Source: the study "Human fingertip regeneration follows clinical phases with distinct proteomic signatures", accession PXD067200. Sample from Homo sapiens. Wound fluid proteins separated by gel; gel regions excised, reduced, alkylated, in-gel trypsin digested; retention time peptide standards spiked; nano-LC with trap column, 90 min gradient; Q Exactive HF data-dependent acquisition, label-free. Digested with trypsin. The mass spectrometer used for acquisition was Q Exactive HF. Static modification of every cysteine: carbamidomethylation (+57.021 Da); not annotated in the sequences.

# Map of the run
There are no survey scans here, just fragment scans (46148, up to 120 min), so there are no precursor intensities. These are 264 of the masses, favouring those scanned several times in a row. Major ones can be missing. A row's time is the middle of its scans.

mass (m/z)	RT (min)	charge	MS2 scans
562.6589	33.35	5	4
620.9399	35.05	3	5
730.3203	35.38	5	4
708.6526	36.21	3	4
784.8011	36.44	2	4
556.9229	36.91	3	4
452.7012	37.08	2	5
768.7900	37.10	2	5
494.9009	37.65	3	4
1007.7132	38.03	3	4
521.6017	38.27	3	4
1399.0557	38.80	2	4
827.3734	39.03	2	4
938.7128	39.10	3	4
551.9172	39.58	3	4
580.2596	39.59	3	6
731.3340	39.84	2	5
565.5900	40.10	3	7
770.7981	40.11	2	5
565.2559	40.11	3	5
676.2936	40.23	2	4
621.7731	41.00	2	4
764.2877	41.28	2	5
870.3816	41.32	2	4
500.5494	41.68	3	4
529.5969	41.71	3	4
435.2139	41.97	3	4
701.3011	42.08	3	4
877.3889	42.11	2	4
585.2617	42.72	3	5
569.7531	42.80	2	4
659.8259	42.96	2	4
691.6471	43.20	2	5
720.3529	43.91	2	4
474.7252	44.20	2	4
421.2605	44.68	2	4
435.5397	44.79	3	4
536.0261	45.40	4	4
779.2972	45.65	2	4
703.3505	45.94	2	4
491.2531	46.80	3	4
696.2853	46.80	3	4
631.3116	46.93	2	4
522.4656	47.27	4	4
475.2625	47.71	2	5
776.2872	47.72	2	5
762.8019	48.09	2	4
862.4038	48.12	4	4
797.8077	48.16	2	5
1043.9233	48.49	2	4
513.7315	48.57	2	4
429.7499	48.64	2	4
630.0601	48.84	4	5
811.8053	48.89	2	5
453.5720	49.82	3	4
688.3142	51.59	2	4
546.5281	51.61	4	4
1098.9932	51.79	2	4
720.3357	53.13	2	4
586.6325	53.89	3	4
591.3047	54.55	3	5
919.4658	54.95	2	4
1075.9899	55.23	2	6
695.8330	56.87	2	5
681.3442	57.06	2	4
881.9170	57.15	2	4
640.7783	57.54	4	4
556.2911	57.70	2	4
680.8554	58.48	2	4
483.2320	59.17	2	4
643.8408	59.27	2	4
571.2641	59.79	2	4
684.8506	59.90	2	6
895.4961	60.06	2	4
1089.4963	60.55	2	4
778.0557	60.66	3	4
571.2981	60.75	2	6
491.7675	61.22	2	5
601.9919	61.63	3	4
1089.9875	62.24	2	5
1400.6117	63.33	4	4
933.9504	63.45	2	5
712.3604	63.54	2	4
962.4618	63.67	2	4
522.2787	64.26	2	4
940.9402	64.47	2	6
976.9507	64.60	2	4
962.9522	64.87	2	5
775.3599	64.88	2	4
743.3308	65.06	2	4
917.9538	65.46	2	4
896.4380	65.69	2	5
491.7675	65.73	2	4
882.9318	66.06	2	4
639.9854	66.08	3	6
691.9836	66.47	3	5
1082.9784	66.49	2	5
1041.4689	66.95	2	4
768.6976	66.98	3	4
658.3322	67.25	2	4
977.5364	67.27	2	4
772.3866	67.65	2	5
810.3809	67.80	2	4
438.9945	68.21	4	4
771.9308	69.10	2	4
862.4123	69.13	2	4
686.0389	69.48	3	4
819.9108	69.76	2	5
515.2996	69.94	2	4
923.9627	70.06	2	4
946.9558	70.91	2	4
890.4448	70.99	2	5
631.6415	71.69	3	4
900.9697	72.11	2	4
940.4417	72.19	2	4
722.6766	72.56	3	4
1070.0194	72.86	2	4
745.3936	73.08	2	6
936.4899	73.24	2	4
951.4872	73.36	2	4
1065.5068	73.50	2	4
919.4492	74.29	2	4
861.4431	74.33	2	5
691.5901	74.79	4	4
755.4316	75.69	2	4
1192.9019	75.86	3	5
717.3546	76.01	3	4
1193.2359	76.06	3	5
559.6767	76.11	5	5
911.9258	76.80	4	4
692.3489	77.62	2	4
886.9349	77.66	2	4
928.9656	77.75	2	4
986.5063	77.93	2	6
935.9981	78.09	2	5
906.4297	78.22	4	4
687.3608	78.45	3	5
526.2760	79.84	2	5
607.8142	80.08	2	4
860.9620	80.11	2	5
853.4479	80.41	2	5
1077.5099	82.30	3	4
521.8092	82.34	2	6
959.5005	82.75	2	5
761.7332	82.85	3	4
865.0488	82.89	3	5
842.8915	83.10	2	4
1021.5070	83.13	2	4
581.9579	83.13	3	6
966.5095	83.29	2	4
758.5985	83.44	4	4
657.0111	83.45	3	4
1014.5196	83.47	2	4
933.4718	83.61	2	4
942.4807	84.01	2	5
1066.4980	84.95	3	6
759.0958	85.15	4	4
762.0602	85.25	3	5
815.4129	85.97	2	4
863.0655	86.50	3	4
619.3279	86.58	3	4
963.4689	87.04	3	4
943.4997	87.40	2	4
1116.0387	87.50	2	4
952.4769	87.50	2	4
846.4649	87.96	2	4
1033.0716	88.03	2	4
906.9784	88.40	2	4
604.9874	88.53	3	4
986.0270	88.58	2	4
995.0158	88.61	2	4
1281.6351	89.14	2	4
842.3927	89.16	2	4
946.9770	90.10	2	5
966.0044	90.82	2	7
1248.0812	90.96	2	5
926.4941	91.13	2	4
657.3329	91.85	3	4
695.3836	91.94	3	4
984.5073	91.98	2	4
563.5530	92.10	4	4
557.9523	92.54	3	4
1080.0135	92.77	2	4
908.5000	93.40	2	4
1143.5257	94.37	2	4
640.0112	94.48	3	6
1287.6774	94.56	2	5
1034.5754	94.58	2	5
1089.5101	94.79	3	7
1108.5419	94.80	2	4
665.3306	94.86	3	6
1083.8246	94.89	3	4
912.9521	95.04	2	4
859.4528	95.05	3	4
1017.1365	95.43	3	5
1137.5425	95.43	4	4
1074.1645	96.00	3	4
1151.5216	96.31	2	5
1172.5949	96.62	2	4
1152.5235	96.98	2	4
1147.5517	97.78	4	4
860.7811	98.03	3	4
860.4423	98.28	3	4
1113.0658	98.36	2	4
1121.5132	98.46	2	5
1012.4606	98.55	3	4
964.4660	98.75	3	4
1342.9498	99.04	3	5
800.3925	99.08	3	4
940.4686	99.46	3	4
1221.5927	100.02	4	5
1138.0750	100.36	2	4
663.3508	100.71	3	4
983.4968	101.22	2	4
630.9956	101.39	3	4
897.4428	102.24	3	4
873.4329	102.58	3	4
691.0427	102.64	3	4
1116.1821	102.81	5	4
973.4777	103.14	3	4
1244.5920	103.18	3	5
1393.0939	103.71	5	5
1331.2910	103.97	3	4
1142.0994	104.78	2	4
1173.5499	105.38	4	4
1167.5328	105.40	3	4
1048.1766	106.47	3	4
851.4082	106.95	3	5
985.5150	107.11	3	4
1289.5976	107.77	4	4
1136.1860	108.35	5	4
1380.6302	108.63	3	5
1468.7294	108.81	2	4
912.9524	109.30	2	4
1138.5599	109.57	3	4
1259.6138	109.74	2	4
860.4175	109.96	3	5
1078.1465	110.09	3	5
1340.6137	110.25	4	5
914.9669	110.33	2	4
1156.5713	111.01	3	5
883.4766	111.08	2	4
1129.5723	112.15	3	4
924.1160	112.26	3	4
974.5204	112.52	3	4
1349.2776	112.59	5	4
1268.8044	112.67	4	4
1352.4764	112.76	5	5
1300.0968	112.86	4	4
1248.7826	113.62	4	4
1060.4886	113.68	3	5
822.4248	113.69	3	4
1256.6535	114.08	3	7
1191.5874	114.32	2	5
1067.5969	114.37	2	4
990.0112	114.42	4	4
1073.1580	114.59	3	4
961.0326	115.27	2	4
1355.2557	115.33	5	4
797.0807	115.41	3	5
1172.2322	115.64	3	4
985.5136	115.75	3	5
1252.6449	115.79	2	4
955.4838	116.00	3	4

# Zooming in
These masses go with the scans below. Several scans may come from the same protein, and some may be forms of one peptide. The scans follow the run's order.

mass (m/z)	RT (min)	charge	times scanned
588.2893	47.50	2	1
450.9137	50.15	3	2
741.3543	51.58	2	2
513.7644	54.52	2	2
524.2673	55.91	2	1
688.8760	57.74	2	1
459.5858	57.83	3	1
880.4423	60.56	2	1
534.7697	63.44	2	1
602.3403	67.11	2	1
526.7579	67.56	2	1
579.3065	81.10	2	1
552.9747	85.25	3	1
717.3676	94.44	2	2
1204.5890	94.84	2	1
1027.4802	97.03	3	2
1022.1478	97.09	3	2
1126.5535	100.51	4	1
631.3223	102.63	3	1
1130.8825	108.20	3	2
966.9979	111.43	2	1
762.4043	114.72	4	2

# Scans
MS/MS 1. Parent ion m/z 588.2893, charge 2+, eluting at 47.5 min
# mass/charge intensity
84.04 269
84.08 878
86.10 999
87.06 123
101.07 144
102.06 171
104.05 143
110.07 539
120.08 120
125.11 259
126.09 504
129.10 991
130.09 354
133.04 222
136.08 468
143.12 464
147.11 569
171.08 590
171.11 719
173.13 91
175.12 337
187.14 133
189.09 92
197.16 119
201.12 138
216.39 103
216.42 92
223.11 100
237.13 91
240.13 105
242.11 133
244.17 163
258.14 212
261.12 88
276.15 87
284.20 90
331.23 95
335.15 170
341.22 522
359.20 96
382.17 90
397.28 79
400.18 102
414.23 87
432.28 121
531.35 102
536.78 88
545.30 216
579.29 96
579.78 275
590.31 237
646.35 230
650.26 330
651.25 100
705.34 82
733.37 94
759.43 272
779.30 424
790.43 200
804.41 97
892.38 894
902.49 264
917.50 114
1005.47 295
Proposed peptide: K[Acetyl]LLEGEECR
Conf.: 65%
Could also be: [Acetyl]-KLLEGEECR (20%)
Positional isomers that this scan does not fully resolve.
Source protein: Keratin, type II cytoskeletal 6C (KRT6C, P48668) (or a close relative)
Assigned peaks for the first candidate: 84.04 imm. E-H2O, 86.10 imm. L/I, 102.06 imm. E, 126.09 imm. K(ac)-NH3, 133.04 imm. C(cam), 143.12 a1, 175.12 y1, 284.20 b2, 335.15 y2, 397.28 b3, 579.29 prec-H2O 2+, 579.78 prec-NH3 2+, 650.26 y5, 779.30 y6, 892.38 y7, 1005.47 y8

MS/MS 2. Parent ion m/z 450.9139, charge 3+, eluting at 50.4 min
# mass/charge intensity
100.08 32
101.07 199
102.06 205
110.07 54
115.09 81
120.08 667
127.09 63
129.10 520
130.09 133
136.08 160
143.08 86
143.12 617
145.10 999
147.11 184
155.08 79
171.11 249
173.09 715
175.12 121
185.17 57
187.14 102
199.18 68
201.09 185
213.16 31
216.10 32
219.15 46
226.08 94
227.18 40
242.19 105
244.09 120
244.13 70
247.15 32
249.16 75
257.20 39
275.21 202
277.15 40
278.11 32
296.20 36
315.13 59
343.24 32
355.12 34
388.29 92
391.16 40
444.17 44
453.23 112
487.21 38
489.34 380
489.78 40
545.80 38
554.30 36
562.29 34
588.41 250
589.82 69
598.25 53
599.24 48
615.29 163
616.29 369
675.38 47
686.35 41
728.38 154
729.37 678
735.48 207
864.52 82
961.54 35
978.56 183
Proposed peptide: TAAENEFVTLKK
Conf.: 99%
Source protein: Keratin, type II cytoskeletal 6C (KRT6C, P48668) (or a close relative)
Assigned peaks: 102.06 imm. E, 115.09 int AA-CO, 120.08 imm. F, 129.10 y1-H2O, 130.09 y1-NH3, 143.08 int AA, 145.10 a2, 147.11 y1, 155.08 b2-H2O, 173.09 b2, 201.09 int AE, 216.10 int EN-CO, 226.08 int EN-H2O, 242.19 int LK, 244.09 int EN, 244.13 b3, 257.20 y2-H2O, 275.21 y2, 315.13 int AEN, 343.24 int TLK, 388.29 y3, 391.16 int NEF, 444.17 int AENE, 487.21 b5, 489.34 y4, 489.78 y8 2+, 554.30 y9 2+, 588.41 y5, 589.82 y10 2+, 598.25 b6-H2O, 599.24 b6-NH3, 735.48 y6, 864.52 y7, 961.54 y8-NH3, 978.56 y8

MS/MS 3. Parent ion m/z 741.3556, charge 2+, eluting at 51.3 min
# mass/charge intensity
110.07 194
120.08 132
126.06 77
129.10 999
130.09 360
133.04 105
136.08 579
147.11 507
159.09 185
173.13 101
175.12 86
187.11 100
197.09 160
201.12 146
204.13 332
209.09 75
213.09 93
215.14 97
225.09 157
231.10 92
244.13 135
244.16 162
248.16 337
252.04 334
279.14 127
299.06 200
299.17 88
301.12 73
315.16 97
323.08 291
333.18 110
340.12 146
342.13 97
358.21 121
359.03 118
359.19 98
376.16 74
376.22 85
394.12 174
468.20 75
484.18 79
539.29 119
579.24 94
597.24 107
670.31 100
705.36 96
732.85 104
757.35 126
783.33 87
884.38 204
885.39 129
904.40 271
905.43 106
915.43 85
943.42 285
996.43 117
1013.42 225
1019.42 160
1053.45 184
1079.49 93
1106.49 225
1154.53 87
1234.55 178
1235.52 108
Proposed peptide: [Delta:H(2)C(2)]-SRAEAESWYQTK
Conf.: 60%
Source protein: Keratin, type II cytoskeletal 6C (KRT6C, P48668) (or a close relative), if the peptide is right
Assigned peaks: 129.10 y1-H2O, 130.09 y1-NH3, 136.08 imm. Y, 147.11 y1, 159.09 imm. W, 248.16 y2, 358.21 y3-H2O, 359.19 y3-NH3, 376.22 y3, 539.29 y4, 670.31 b6, 732.85 prec-NH3 2+, 757.35 b7, 915.43 a8, 943.42 b8, 1106.49 b9, 1234.55 b10

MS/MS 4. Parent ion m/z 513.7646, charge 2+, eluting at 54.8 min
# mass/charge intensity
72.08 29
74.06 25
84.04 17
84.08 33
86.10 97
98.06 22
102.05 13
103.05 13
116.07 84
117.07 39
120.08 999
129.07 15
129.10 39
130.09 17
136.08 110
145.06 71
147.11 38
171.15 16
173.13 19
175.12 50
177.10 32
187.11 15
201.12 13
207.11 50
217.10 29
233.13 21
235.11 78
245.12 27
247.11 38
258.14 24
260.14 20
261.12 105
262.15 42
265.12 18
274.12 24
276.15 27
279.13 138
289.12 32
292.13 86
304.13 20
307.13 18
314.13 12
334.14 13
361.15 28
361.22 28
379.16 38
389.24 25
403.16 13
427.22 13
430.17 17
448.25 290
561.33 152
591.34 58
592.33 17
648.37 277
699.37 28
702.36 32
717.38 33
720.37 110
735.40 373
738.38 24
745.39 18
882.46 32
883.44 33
Proposed peptide: SGFSSISVSR
Conf.: 99%
Source protein: Keratin, type II cytoskeletal 6C (KRT6C, P48668) (or a close relative)
Assigned peaks: 72.08 imm. V, 86.10 imm. L/I, 117.07 a2, 120.08 imm. F, 145.06 b2, 173.13 int SI-CO, 175.12 y1, 187.11 int SV, 201.12 int SI, 207.11 int FS-CO, 217.10 int FS-H2O, 235.11 int FS, 245.12 y2-NH3, 262.15 y2, 274.12 b3-H2O, 292.13 b3, 361.15 b4-H2O, 361.22 y3, 379.16 b4, 448.25 y4, 561.33 y5, 648.37 y6, 717.38 y7-H2O, 735.40 y7, 882.46 y8

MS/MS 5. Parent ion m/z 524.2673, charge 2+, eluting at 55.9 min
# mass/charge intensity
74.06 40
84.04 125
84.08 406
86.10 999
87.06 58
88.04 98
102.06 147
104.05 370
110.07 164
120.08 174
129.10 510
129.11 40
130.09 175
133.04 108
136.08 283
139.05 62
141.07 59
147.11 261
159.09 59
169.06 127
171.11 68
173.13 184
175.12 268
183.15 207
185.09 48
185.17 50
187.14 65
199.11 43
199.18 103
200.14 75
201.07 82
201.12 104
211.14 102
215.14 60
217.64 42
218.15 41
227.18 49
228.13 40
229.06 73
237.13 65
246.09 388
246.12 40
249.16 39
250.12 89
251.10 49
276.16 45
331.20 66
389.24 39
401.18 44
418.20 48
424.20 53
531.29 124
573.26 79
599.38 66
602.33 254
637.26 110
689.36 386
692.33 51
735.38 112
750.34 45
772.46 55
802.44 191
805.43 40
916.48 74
Proposed peptide: MNLSAIQDR
Conf.: 99%
Source protein: ADP-ribosylation factor-like protein 8A (ARL8A, Q96BM9) (or a close relative)
Assigned peaks: 84.04 imm. Q-NH3, 86.10 imm. L/I, 87.06 imm. N, 88.04 imm. D, 104.05 imm. M, 129.11 imm. R, 175.12 y1, 229.06 b2-NH3, 246.09 b2, 401.18 y3-NH3, 418.20 y3, 531.29 y4, 602.33 y5, 689.36 y6, 802.44 y7, 916.48 y8

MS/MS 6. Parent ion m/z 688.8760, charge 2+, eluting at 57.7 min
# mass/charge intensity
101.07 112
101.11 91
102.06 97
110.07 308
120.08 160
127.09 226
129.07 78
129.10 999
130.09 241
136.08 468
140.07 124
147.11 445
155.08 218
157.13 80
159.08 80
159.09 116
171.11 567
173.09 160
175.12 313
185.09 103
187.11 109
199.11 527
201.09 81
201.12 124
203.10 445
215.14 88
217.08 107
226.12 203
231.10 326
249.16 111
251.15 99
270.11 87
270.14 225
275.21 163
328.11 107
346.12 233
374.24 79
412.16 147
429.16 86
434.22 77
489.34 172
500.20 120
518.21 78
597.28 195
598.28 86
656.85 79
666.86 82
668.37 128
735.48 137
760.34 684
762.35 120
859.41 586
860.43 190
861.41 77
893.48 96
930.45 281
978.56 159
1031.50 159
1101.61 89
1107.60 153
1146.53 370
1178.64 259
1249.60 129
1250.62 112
Relative to scan 2, the neutral mass is about 26.02 Da heavier. The peaks in common include that scan's y1, y2, y4, y6 and y8. Moved by the same mass: that scan's b2 to 199.11, b3 to 270.14.
Proposed peptide: [Delta:H(2)C(2)]-TAAENEFVTLKK
Conf.: 65%
Source protein: Keratin, type II cytoskeletal 6C (KRT6C, P48668) (or a close relative), if the peptide is right
Assigned peaks: 101.11 imm. K, 102.06 imm. E, 120.08 imm. F, 129.10 y1-H2O, 130.09 y1-NH3, 147.11 y1, 171.11 a2, 199.11 b2, 270.14 b3, 275.21 y2, 489.34 y4, 735.48 y6, 978.56 y8, 1107.60 y9, 1178.64 y10

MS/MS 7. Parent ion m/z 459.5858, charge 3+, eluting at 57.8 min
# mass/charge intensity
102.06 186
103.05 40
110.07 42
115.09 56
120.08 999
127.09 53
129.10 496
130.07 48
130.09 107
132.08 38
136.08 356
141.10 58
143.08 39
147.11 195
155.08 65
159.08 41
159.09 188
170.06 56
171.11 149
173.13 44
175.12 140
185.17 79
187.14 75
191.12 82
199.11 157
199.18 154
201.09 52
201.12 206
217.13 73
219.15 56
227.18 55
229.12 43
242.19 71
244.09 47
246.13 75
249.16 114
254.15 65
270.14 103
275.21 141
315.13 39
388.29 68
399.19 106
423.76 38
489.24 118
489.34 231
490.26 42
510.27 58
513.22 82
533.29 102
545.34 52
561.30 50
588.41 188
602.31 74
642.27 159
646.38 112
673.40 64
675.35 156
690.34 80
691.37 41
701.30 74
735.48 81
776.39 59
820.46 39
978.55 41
Relative to scan 2, this peptide measures about 26.02 Da heavier. The peaks in common include that scan's y1, y2, y3, y4, y5, y6 and y8. Moved by the same mass: that scan's b2 to 199.11, b3 to 270.14, b5 to 513.22.
Proposed peptide: [Delta:H(2)C(2)]-TAAENEFVTLKK
Conf.: 85%
Source protein: Keratin, type II cytoskeletal 6C (KRT6C, P48668) (or a close relative)
Assigned peaks: 102.06 imm. E, 120.08 imm. F, 129.10 y1-H2O, 130.09 y1-NH3, 147.11 y1, 171.11 a2, 199.11 b2, 270.14 b3, 275.21 y2, 315.13 int AEN, 388.29 y3, 399.19 b4, 423.76 y7-H2O 2+, 489.34 y4, 513.22 b5, 588.41 y5, 642.27 b6, 735.48 y6, 978.55 y8

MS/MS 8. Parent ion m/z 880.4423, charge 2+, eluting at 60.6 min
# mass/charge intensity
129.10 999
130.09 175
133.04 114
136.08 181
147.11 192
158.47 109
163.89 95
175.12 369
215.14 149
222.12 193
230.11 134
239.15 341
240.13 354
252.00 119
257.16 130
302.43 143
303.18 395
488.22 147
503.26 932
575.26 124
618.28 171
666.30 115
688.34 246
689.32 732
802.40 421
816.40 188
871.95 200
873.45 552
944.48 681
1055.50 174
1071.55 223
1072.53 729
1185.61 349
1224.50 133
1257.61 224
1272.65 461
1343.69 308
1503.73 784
Proposed peptide: KQCASLQAAIADAEQR
Conf.: 99%
Source protein: Keratin, type II cytoskeletal 6C (KRT6C, P48668) (or a close relative)
Assigned peaks: 133.04 imm. C(cam), 175.12 y1, 239.15 b2-H2O, 240.13 b2-NH3, 257.16 b2, 303.18 y2, 488.22 b4, 503.26 y4, 575.26 b5, 618.28 y5, 688.34 b6, 689.32 y6, 802.40 y7, 816.40 b7, 873.45 y8, 944.48 y9, 1055.50 y10-NH3, 1071.55 b10, 1072.53 y10, 1185.61 y11, 1257.61 b12, 1272.65 y12, 1343.69 y13, 1503.73 y14

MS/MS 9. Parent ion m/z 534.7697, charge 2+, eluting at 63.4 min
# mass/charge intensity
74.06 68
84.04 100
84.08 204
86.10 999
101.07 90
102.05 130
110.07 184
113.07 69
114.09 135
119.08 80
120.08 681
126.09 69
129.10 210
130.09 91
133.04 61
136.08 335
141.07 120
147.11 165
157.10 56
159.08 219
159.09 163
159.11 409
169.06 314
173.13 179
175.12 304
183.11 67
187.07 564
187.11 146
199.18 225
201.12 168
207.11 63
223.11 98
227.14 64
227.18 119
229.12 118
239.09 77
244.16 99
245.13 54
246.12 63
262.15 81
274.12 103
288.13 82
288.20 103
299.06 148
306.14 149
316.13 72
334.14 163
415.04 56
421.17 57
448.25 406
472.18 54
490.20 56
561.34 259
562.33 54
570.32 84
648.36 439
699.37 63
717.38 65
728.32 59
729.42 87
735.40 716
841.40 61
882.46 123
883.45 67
Compared with scan 4, this peptide measures about 42.01 Da heavier. Shared peaks include that scan's y1, y2, y4, y5, y6, y7 and y8. Moved by the same mass: that scan's b2 to 187.07, b3 to 334.14, b4 to 421.17.
Proposed peptide: [Acetyl]-SGFSSISVSR
Conf.: 85%
Source protein: Keratin, type II cytoskeletal 6C (KRT6C, P48668) (or a close relative)
Assigned peaks: 86.10 imm. L/I, 102.05 a1, 120.08 imm. F, 159.08 a2, 159.11 int SV-CO, 169.06 b2-H2O, 173.13 int SI-CO, 175.12 y1, 183.11 int SI-H2O, 187.07 b2, 187.11 int SV, 201.12 int SI, 245.13 y2-NH3, 262.15 y2, 306.14 a3, 316.13 b3-H2O, 334.14 b3, 421.17 b4, 448.25 y4, 490.20 b5-H2O, 561.34 y5, 648.36 y6, 717.38 y7-H2O, 735.40 y7, 882.46 y8

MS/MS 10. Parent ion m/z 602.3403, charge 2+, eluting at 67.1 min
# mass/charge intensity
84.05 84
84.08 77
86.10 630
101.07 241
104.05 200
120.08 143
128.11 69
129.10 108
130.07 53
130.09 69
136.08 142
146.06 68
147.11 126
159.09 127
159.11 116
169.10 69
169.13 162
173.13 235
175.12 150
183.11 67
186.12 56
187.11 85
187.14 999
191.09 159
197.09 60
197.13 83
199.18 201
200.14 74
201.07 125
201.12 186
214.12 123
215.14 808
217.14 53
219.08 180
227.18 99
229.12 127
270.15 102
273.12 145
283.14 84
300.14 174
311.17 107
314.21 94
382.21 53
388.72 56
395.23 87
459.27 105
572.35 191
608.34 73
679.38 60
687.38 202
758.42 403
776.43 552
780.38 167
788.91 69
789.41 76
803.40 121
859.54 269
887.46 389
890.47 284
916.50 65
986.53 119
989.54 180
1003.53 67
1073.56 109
Proposed peptide: TLVNPANVTFK
Conf.: 99%
Source protein: Acyl-protein thioesterase 1 (LYPLA1, O75608)
Assigned peaks: 84.08 imm. K-NH3, 86.10 imm. L/I, 120.08 imm. F, 129.10 y1-H2O, 130.09 y1-NH3, 147.11 y1, 169.10 int PA, 173.13 int VT-CO, 183.11 int VT-H2O, 186.12 int VN-CO, 187.14 a2, 197.13 b2-H2O, 201.12 int VT, 214.12 int VN, 215.14 b2, 283.14 int NPA, 311.17 int VNP, 314.21 b3, 382.21 int VNPA, 388.72 y7 2+, 395.23 y3, 608.34 y5, 679.38 y6, 758.42 y7-H2O, 776.43 y7, 890.47 y8, 989.54 y9
Probably mixed in: MSVEADINGLR, charge 2, m/z 602.80; its peaks: 175.12 y1, 219.08 b2, 459.27 y4, 572.35 y5, 687.38 y6, 887.46 y8, 986.53 y9, 1073.56 y10

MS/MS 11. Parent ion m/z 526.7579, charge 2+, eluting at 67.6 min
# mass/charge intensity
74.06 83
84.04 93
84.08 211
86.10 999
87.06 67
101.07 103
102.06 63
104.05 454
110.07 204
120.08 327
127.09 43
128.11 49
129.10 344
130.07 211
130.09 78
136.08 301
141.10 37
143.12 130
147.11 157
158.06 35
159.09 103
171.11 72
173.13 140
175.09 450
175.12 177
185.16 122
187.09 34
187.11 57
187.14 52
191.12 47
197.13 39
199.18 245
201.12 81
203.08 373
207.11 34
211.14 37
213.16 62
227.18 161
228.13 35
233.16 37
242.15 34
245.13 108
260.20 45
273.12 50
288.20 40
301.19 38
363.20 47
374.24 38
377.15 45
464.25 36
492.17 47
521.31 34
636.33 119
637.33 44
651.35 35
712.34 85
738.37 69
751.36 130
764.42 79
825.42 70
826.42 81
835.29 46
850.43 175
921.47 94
Proposed peptide: MAVDDFNLK
Conf.: 99%
Source protein: Keratin, type I cytoskeletal 23 (KRT23, Q9C075) (or a close relative)
Assigned peaks: 84.08 imm. K-NH3, 86.10 imm. L/I, 87.06 imm. N, 104.05 imm. M, 120.08 imm. F, 129.10 y1-H2O, 130.09 y1-NH3, 143.12 int AV-CO, 147.11 y1, 171.11 int AV, 175.09 a2, 203.08 b2, 228.13 int NL, 260.20 y2, 374.24 y3, 377.15 int DFN, 492.17 int DDFN, 521.31 y4, 636.33 y5, 751.36 y6, 850.43 y7, 921.47 y8

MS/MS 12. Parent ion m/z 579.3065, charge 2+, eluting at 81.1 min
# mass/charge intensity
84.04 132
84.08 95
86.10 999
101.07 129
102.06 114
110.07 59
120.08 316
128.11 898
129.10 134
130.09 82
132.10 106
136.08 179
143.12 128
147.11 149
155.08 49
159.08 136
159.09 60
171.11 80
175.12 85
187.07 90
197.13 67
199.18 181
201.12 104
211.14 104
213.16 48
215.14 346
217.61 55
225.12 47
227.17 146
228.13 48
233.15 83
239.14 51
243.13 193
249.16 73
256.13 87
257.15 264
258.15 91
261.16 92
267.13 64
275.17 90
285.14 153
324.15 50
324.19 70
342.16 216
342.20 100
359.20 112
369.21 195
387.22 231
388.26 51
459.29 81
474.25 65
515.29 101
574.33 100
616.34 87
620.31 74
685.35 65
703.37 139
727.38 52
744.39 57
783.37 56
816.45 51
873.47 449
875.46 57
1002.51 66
Proposed peptide: [Acetyl]-LEGLEDALQK
Conf.: 85%
Source protein: Keratin, type II cytoskeletal 6C (KRT6C, P48668) (or a close relative)
Assigned peaks: 84.04 imm. E-H2O, 84.08 imm. K-NH3, 86.10 imm. L/I, 101.07 imm. Q, 102.06 imm. E, 128.11 a1, 129.10 y1-H2O, 130.09 y1-NH3, 143.12 int GL-CO, 147.11 y1, 159.08 int EG-CO, 171.11 int GL, 187.07 int EG, 215.14 int LE-CO, 225.12 int LE-H2O, 243.13 int LE, 257.15 a2, 258.15 y2-NH3, 267.13 b2-H2O, 275.17 y2, 285.14 b2, 324.15 b3-H2O, 342.16 b3, 388.26 y3, 459.29 y4, 685.35 y6-H2O, 703.37 y6, 816.45 y7, 873.47 y8, 1002.51 y9

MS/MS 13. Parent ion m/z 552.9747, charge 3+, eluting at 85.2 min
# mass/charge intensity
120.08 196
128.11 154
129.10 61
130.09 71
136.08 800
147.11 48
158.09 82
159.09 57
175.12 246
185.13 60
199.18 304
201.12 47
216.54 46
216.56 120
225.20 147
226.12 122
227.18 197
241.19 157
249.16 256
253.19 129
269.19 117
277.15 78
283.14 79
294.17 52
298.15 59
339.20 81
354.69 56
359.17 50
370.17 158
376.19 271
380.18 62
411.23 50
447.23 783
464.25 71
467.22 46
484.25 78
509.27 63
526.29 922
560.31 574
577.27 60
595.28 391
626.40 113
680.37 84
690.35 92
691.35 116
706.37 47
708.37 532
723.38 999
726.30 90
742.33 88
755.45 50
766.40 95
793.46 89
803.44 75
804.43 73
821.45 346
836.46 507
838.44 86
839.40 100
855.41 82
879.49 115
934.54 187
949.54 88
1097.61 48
Proposed peptide: M[Oxidation]IALFNKLLDWFK with an M+2 precursor
Conf.: 70%
Source protein: ADP-ribosylation factor-like protein 8A (ARL8A, Q96BM9), if the peptide is right
Assigned peaks: 120.08 imm. F, 129.10 y1-H2O, 130.09 y1-NH3, 147.11 y1, 159.09 imm. W, 277.15 y2-NH3, 298.15 y4 2+, 354.69 y5 2+, 411.23 y6 2+, 577.27 y4-H2O, 595.28 y4, 690.35 y5-H2O, 691.35 y5-NH3, 708.37 y5, 803.44 y6-H2O, 804.43 y6-NH3, 821.45 y6, 949.54 y7

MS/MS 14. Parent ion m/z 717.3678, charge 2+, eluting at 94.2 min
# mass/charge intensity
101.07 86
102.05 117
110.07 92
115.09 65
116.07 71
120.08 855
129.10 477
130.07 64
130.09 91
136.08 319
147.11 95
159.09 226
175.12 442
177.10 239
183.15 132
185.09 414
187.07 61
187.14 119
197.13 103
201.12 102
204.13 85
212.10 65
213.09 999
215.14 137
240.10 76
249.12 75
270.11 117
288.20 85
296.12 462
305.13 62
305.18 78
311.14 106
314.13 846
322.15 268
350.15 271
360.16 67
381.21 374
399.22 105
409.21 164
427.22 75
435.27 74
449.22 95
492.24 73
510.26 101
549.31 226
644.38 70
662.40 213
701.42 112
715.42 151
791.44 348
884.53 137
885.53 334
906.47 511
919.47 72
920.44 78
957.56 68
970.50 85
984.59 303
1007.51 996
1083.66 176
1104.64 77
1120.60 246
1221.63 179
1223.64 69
Proposed peptide: [Delta:H(2)C(2)]-ADTLTDEINFLR
Conf.: 85%
Source protein: Keratin, type II cytoskeletal 6C (KRT6C, P48668) (or a close relative)
Assigned peaks: 102.05 imm. E, 120.08 imm. F, 175.12 y1, 185.09 a2, 187.14 int TL-CO, 197.13 int TL-H2O, 213.09 b2, 215.14 int TL, 288.20 y2, 296.12 b3-H2O, 314.13 b3, 399.22 a4, 409.21 b4-H2O, 427.22 b4, 435.27 y3, 510.26 b5-H2O, 549.31 y4, 662.40 y5, 791.44 y6, 906.47 y7, 1007.51 y8, 1120.60 y9, 1221.63 y10

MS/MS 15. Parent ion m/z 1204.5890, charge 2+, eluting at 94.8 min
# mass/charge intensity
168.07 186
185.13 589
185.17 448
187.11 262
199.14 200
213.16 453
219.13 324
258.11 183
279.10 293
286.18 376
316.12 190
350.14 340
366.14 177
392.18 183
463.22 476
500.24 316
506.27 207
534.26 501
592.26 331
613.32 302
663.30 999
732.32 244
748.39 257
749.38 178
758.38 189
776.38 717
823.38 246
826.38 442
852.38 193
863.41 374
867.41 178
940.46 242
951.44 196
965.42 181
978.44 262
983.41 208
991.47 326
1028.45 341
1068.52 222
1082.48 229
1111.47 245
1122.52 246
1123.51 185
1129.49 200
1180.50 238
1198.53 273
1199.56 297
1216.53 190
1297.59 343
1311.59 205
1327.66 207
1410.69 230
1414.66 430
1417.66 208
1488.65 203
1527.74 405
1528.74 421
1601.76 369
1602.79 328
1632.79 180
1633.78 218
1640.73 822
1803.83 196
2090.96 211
Proposed peptide: ALYDAELSQMQTHISDTSVVLS
Conf.: 99%
Source protein: Keratin, type II cytoskeletal 6C (KRT6C, P48668) (or a close relative)
Assigned peaks: 185.13 b2, 219.13 y2, 286.18 int SVV, 316.12 int DAE, 350.14 int YDA, 392.18 int LYD, 463.22 b4, 534.26 b5, 663.30 b6, 748.39 a7, 758.38 b7-H2O, 776.38 b7, 863.41 b8, 991.47 b9, 1122.52 b10, 1488.65 b13, 1527.74 y14-H2O, 1528.74 y14-NH3, 1601.76 b14, 1632.79 y15, 1633.78 y15 iso1, 1803.83 b16, 2090.96 b19

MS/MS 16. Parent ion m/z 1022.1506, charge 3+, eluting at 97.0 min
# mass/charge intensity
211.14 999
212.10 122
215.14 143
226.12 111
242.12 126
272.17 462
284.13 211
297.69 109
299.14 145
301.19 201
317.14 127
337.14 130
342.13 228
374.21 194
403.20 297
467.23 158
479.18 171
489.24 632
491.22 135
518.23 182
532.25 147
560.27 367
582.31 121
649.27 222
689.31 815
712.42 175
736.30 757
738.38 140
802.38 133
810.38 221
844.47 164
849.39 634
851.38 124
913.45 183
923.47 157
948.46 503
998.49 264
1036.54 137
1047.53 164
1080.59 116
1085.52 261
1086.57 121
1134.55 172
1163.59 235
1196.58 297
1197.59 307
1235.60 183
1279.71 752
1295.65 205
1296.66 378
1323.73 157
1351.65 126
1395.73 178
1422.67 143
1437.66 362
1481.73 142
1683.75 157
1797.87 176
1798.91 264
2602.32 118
Proposed peptide: [Delta:H(2)C(2)]-ALYDAELSQMQTHISDTSVVLSMDNNR
Conf.: 90%
Source protein: Keratin, type II cytoskeletal 6C (KRT6C, P48668) (or a close relative)
Assigned peaks: 211.14 b2, 374.21 b3, 403.20 y3, 489.24 b4, 518.23 y4, 560.27 b5, 649.27 y5, 689.31 b6, 736.30 y6, 802.38 b7, 849.39 y7, 948.46 y8, 1047.53 y9, 1134.55 y10, 1235.60 y11, 1437.66 y13

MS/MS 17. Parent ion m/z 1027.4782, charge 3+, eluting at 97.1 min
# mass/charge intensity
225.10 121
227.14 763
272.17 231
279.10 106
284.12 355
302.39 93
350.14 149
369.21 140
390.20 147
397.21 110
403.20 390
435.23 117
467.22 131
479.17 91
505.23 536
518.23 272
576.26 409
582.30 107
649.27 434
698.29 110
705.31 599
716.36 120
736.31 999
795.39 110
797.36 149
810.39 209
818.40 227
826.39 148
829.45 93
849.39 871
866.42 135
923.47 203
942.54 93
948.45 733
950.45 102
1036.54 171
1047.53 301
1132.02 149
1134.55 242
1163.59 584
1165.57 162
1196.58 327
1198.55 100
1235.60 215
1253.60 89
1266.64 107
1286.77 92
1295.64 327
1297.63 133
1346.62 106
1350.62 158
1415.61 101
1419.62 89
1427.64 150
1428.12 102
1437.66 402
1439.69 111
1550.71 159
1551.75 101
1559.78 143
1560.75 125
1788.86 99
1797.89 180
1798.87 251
Against scan 16, the neutral mass is about 15.98 Da heavier. Shared peaks include that scan's y5, y6, y7, y8, y9, y10, y11 and y13. Moved by the same mass: that scan's b4 to 505.23, b5 to 576.26, b6 to 705.31.
Proposed peptide: [Acetyl]-ALYDAELSQMQTHISDTSVVLSMDNNR
Conf.: 90%
Source protein: Keratin, type II cytoskeletal 6C (KRT6C, P48668) (or a close relative)
Assigned peaks: 227.14 b2, 279.10 int YD, 350.14 int YDA, 390.20 b3, 403.20 y3, 479.17 int YDAE, 505.23 b4, 518.23 y4, 576.26 b5, 649.27 y5, 705.31 b6, 736.31 y6, 818.40 b7, 849.39 y7, 948.45 y8, 950.45 y17-NH3 2+, 1047.53 y9, 1132.02 y20 2+, 1134.55 y10, 1235.60 y11, 1350.62 y12, 1427.64 y25 2+, 1437.66 y13, 1788.86 y16

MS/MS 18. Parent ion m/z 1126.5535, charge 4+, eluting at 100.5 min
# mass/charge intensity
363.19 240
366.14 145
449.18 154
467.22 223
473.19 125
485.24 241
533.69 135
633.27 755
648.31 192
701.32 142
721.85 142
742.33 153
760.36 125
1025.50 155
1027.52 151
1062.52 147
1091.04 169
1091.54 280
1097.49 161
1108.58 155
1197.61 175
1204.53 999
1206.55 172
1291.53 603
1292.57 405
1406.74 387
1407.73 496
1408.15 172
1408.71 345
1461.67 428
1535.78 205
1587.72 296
Proposed peptide: YICPHAPVRPVTLNMNVAM[Oxidation]PSWFDIIGLSPDSQEDESGIK with an M+3 precursor
Conf.: 30%
Could also be: YICPHAPVRPVTLNM[Oxidation]NVAMPSWFDIIGLSPDSQEDESGIK with an M+3 precursor (25%)
Positional isomers that this scan does not fully resolve.
Source protein: Acyl-protein thioesterase 1 (LYPLA1, O75608), if the peptide is right
Assigned peaks for the first candidate: 449.18 int WFD, 633.27 int PSWFD, 648.31 y6, 742.33 b6, 1091.04 b19 2+, 1091.54 b19 2+ iso1, 1204.53 y11, 1461.67 y14

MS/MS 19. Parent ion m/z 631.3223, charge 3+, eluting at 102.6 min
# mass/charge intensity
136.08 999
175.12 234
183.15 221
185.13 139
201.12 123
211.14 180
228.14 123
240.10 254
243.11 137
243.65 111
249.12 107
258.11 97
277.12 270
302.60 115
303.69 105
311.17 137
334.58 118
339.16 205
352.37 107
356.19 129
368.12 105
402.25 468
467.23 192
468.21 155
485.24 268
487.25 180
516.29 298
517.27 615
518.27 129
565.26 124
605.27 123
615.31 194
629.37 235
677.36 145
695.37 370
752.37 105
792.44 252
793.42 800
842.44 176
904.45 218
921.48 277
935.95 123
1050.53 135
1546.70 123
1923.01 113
Proposed peptide: QNLEPLFEQYIN[Deamidated]NLR
Conf.: 70%
Could also be: QNLEPLFEQ[Deamidated]YINNLR (15%)
Positional isomers that this scan does not fully resolve.
Source protein: Keratin, type II cytoskeletal 6C (KRT6C, P48668) (or a close relative)
Assigned peaks for the first candidate: 136.08 imm. Y, 175.12 y1, 183.15 int PL-CO, 211.14 int PL, 228.14 int NL, 240.10 int EQ-H2O, 243.11 b2, 249.12 int FE-CO, 258.11 int EQ, 277.12 int FE, 339.16 b3-NH3, 356.19 b3, 402.25 y3, 467.23 b4-H2O, 468.21 b4-NH3, 485.24 b4, 517.27 y4, 518.27 int LFEQ, 565.26 b5-NH3, 615.31 int PLFEQ, 677.36 b6-H2O, 695.37 b6, 793.42 y6, 842.44 b7, 904.45 y7-NH3, 921.48 y7, 1050.53 y8

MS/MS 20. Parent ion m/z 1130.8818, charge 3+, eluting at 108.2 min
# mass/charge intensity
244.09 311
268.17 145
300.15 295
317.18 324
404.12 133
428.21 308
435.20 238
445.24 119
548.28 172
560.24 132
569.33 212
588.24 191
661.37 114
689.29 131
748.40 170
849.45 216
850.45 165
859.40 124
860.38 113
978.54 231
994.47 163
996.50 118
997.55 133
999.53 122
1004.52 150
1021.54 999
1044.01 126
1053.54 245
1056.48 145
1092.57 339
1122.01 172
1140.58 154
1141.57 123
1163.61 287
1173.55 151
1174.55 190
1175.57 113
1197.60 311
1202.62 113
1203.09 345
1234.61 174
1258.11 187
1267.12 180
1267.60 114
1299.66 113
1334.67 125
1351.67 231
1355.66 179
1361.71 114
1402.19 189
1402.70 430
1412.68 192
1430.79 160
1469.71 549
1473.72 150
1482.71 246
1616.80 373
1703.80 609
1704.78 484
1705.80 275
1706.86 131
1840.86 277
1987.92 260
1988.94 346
Proposed peptide: LADQCTGLQGFLVFHSFGGGTGSGFTSLLMER
Conf.: 99%
Source protein: Tubulin alpha-1B chain (TUBA1B, P68363) (or a close relative)
Assigned peaks: 244.09 int DQ, 300.15 b3, 404.12 int DQC, 428.21 b4, 435.20 y3, 548.28 y4, 588.24 b5, 661.37 y5, 689.29 b6, 748.40 y6, 849.45 y7, 859.40 b8, 994.47 y19 2+, 1044.01 y20 2+, 1053.54 y9, 1140.58 y10, 1173.55 b11-H2O, 1174.55 b11-H2O iso1, 1197.60 y11, 1258.11 y24-NH3 2+, 1351.67 y26 2+, 1355.66 y13, 1402.19 y27 2+, 1402.70 y27 2+ iso1, 1412.68 y14, 1469.71 y15, 1473.72 y28-NH3 2+, 1616.80 y16, 1703.80 y17, 1840.86 y18, 1987.92 y19, 1988.94 y19 iso1

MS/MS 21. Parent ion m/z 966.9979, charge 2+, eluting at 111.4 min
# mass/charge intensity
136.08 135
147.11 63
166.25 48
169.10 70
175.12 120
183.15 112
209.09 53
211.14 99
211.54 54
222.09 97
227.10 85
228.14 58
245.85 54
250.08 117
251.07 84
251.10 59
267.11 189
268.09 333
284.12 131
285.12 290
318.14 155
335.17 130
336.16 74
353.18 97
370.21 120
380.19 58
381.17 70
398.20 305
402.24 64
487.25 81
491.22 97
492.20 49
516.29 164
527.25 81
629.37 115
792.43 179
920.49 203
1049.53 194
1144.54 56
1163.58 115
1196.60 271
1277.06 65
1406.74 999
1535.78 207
Proposed peptide: [Acetyl]-QNLEPLFEQYINNLR
Conf.: 80%
Source protein: Keratin, type II cytoskeletal 6C (KRT6C, P48668) (or a close relative), if the peptide is right
Assigned peaks: 136.08 imm. Y, 175.12 y1, 183.15 int PL-CO, 211.14 int PL, 227.10 int EP, 267.11 b2-H2O, 268.09 b2-NH3, 285.12 b2, 370.21 a3, 380.19 b3-H2O, 381.17 b3-NH3, 398.20 b3, 402.24 y3, 487.25 int EPLF, 516.29 y4, 527.25 b4, 629.37 y5, 792.43 y6, 920.49 y7, 1049.53 y8, 1196.60 y9, 1406.74 y11, 1535.78 y12

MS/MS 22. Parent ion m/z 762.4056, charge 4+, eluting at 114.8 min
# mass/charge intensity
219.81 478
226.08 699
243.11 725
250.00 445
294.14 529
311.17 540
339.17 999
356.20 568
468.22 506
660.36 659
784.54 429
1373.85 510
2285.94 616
Proposed peptide: QNLEPLFEQYINNLRRQLDSIVGER with an M+2 precursor
Conf.: 60%
Source protein: Keratin, type II cytoskeletal 6C (KRT6C, P48668) (or a close relative), if the peptide is right
Assigned peaks: 226.08 b2-NH3, 243.11 b2, 339.17 b3-NH3, 356.20 b3, 468.22 b4-NH3, 660.36 y6

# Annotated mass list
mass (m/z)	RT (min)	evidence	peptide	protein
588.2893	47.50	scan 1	K[Acetyl]LLEGEECR (site uncertain)	KRT6C (or a close relative)
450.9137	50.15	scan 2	TAAENEFVTLKK	KRT6C (or a close relative)
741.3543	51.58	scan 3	[Delta:H(2)C(2)]-SRAEAESWYQTK (uncertain)	KRT6C (or a close relative), if the peptide is right
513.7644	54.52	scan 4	SGFSSISVSR	KRT6C (or a close relative)
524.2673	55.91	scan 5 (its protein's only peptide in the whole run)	MNLSAIQDR	ARL8A (or a close relative) (rests on one peptide)
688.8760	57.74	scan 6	[Delta:H(2)C(2)]-TAAENEFVTLKK (uncertain)	KRT6C (or a close relative), if the peptide is right
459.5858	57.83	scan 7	[Delta:H(2)C(2)]-TAAENEFVTLKK	KRT6C (or a close relative)
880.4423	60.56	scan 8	KQCASLQAAIADAEQR	KRT6C (or a close relative)
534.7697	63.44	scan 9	[Acetyl]-SGFSSISVSR	KRT6C (or a close relative)
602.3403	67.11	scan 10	TLVNPANVTFK	LYPLA1
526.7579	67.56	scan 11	MAVDDFNLK	KRT23 (or a close relative)
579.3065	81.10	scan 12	[Acetyl]-LEGLEDALQK	KRT6C (or a close relative)
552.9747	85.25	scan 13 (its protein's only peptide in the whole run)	M[Oxidation]IALFNKLLDWFK with an M+2 precursor (uncertain)	ARL8A, if the peptide is right (rests on one peptide)
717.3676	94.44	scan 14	[Delta:H(2)C(2)]-ADTLTDEINFLR	KRT6C (or a close relative)
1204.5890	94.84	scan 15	ALYDAELSQMQTHISDTSVVLS	KRT6C (or a close relative)
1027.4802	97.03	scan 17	[Acetyl]-ALYDAELSQMQTHISDTSVVLSMDNNR	KRT6C (or a close relative)
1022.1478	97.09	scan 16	[Delta:H(2)C(2)]-ALYDAELSQMQTHISDTSVVLSMDNNR	KRT6C (or a close relative)
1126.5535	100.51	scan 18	YICPHAPVRPVTLNMNVAM[Oxidation]PSWFDIIGLSPDSQEDESGIK with an M+3 precursor (only a guess)	LYPLA1, if the peptide is right
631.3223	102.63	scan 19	QNLEPLFEQYIN[Deamidated]NLR (site uncertain)	KRT6C (or a close relative)
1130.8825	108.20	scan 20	LADQCTGLQGFLVFHSFGGGTGSGFTSLLMER	TUBA1B (or a close relative)
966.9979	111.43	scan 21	[Acetyl]-QNLEPLFEQYINNLR (uncertain)	KRT6C (or a close relative), if the peptide is right
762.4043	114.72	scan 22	QNLEPLFEQYINNLRRQLDSIVGER with an M+2 precursor (uncertain)	KRT6C (or a close relative), if the peptide is right

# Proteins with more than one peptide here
- Scans 1, 2, 4, 7, 8, 9, 12, 14, 15, 16, 17 and 19: 9 peptides of Keratin, type II cytoskeletal 6C (KRT6C, P48668). These scans cover residues 31-40, 208-222, 261-272, 288-326, 400-415, 427-436 and 467-475 of its 564 residues. 8 of the peptides could also come from a close relative. Scans 3, 6, 21 and 22 may belong here too.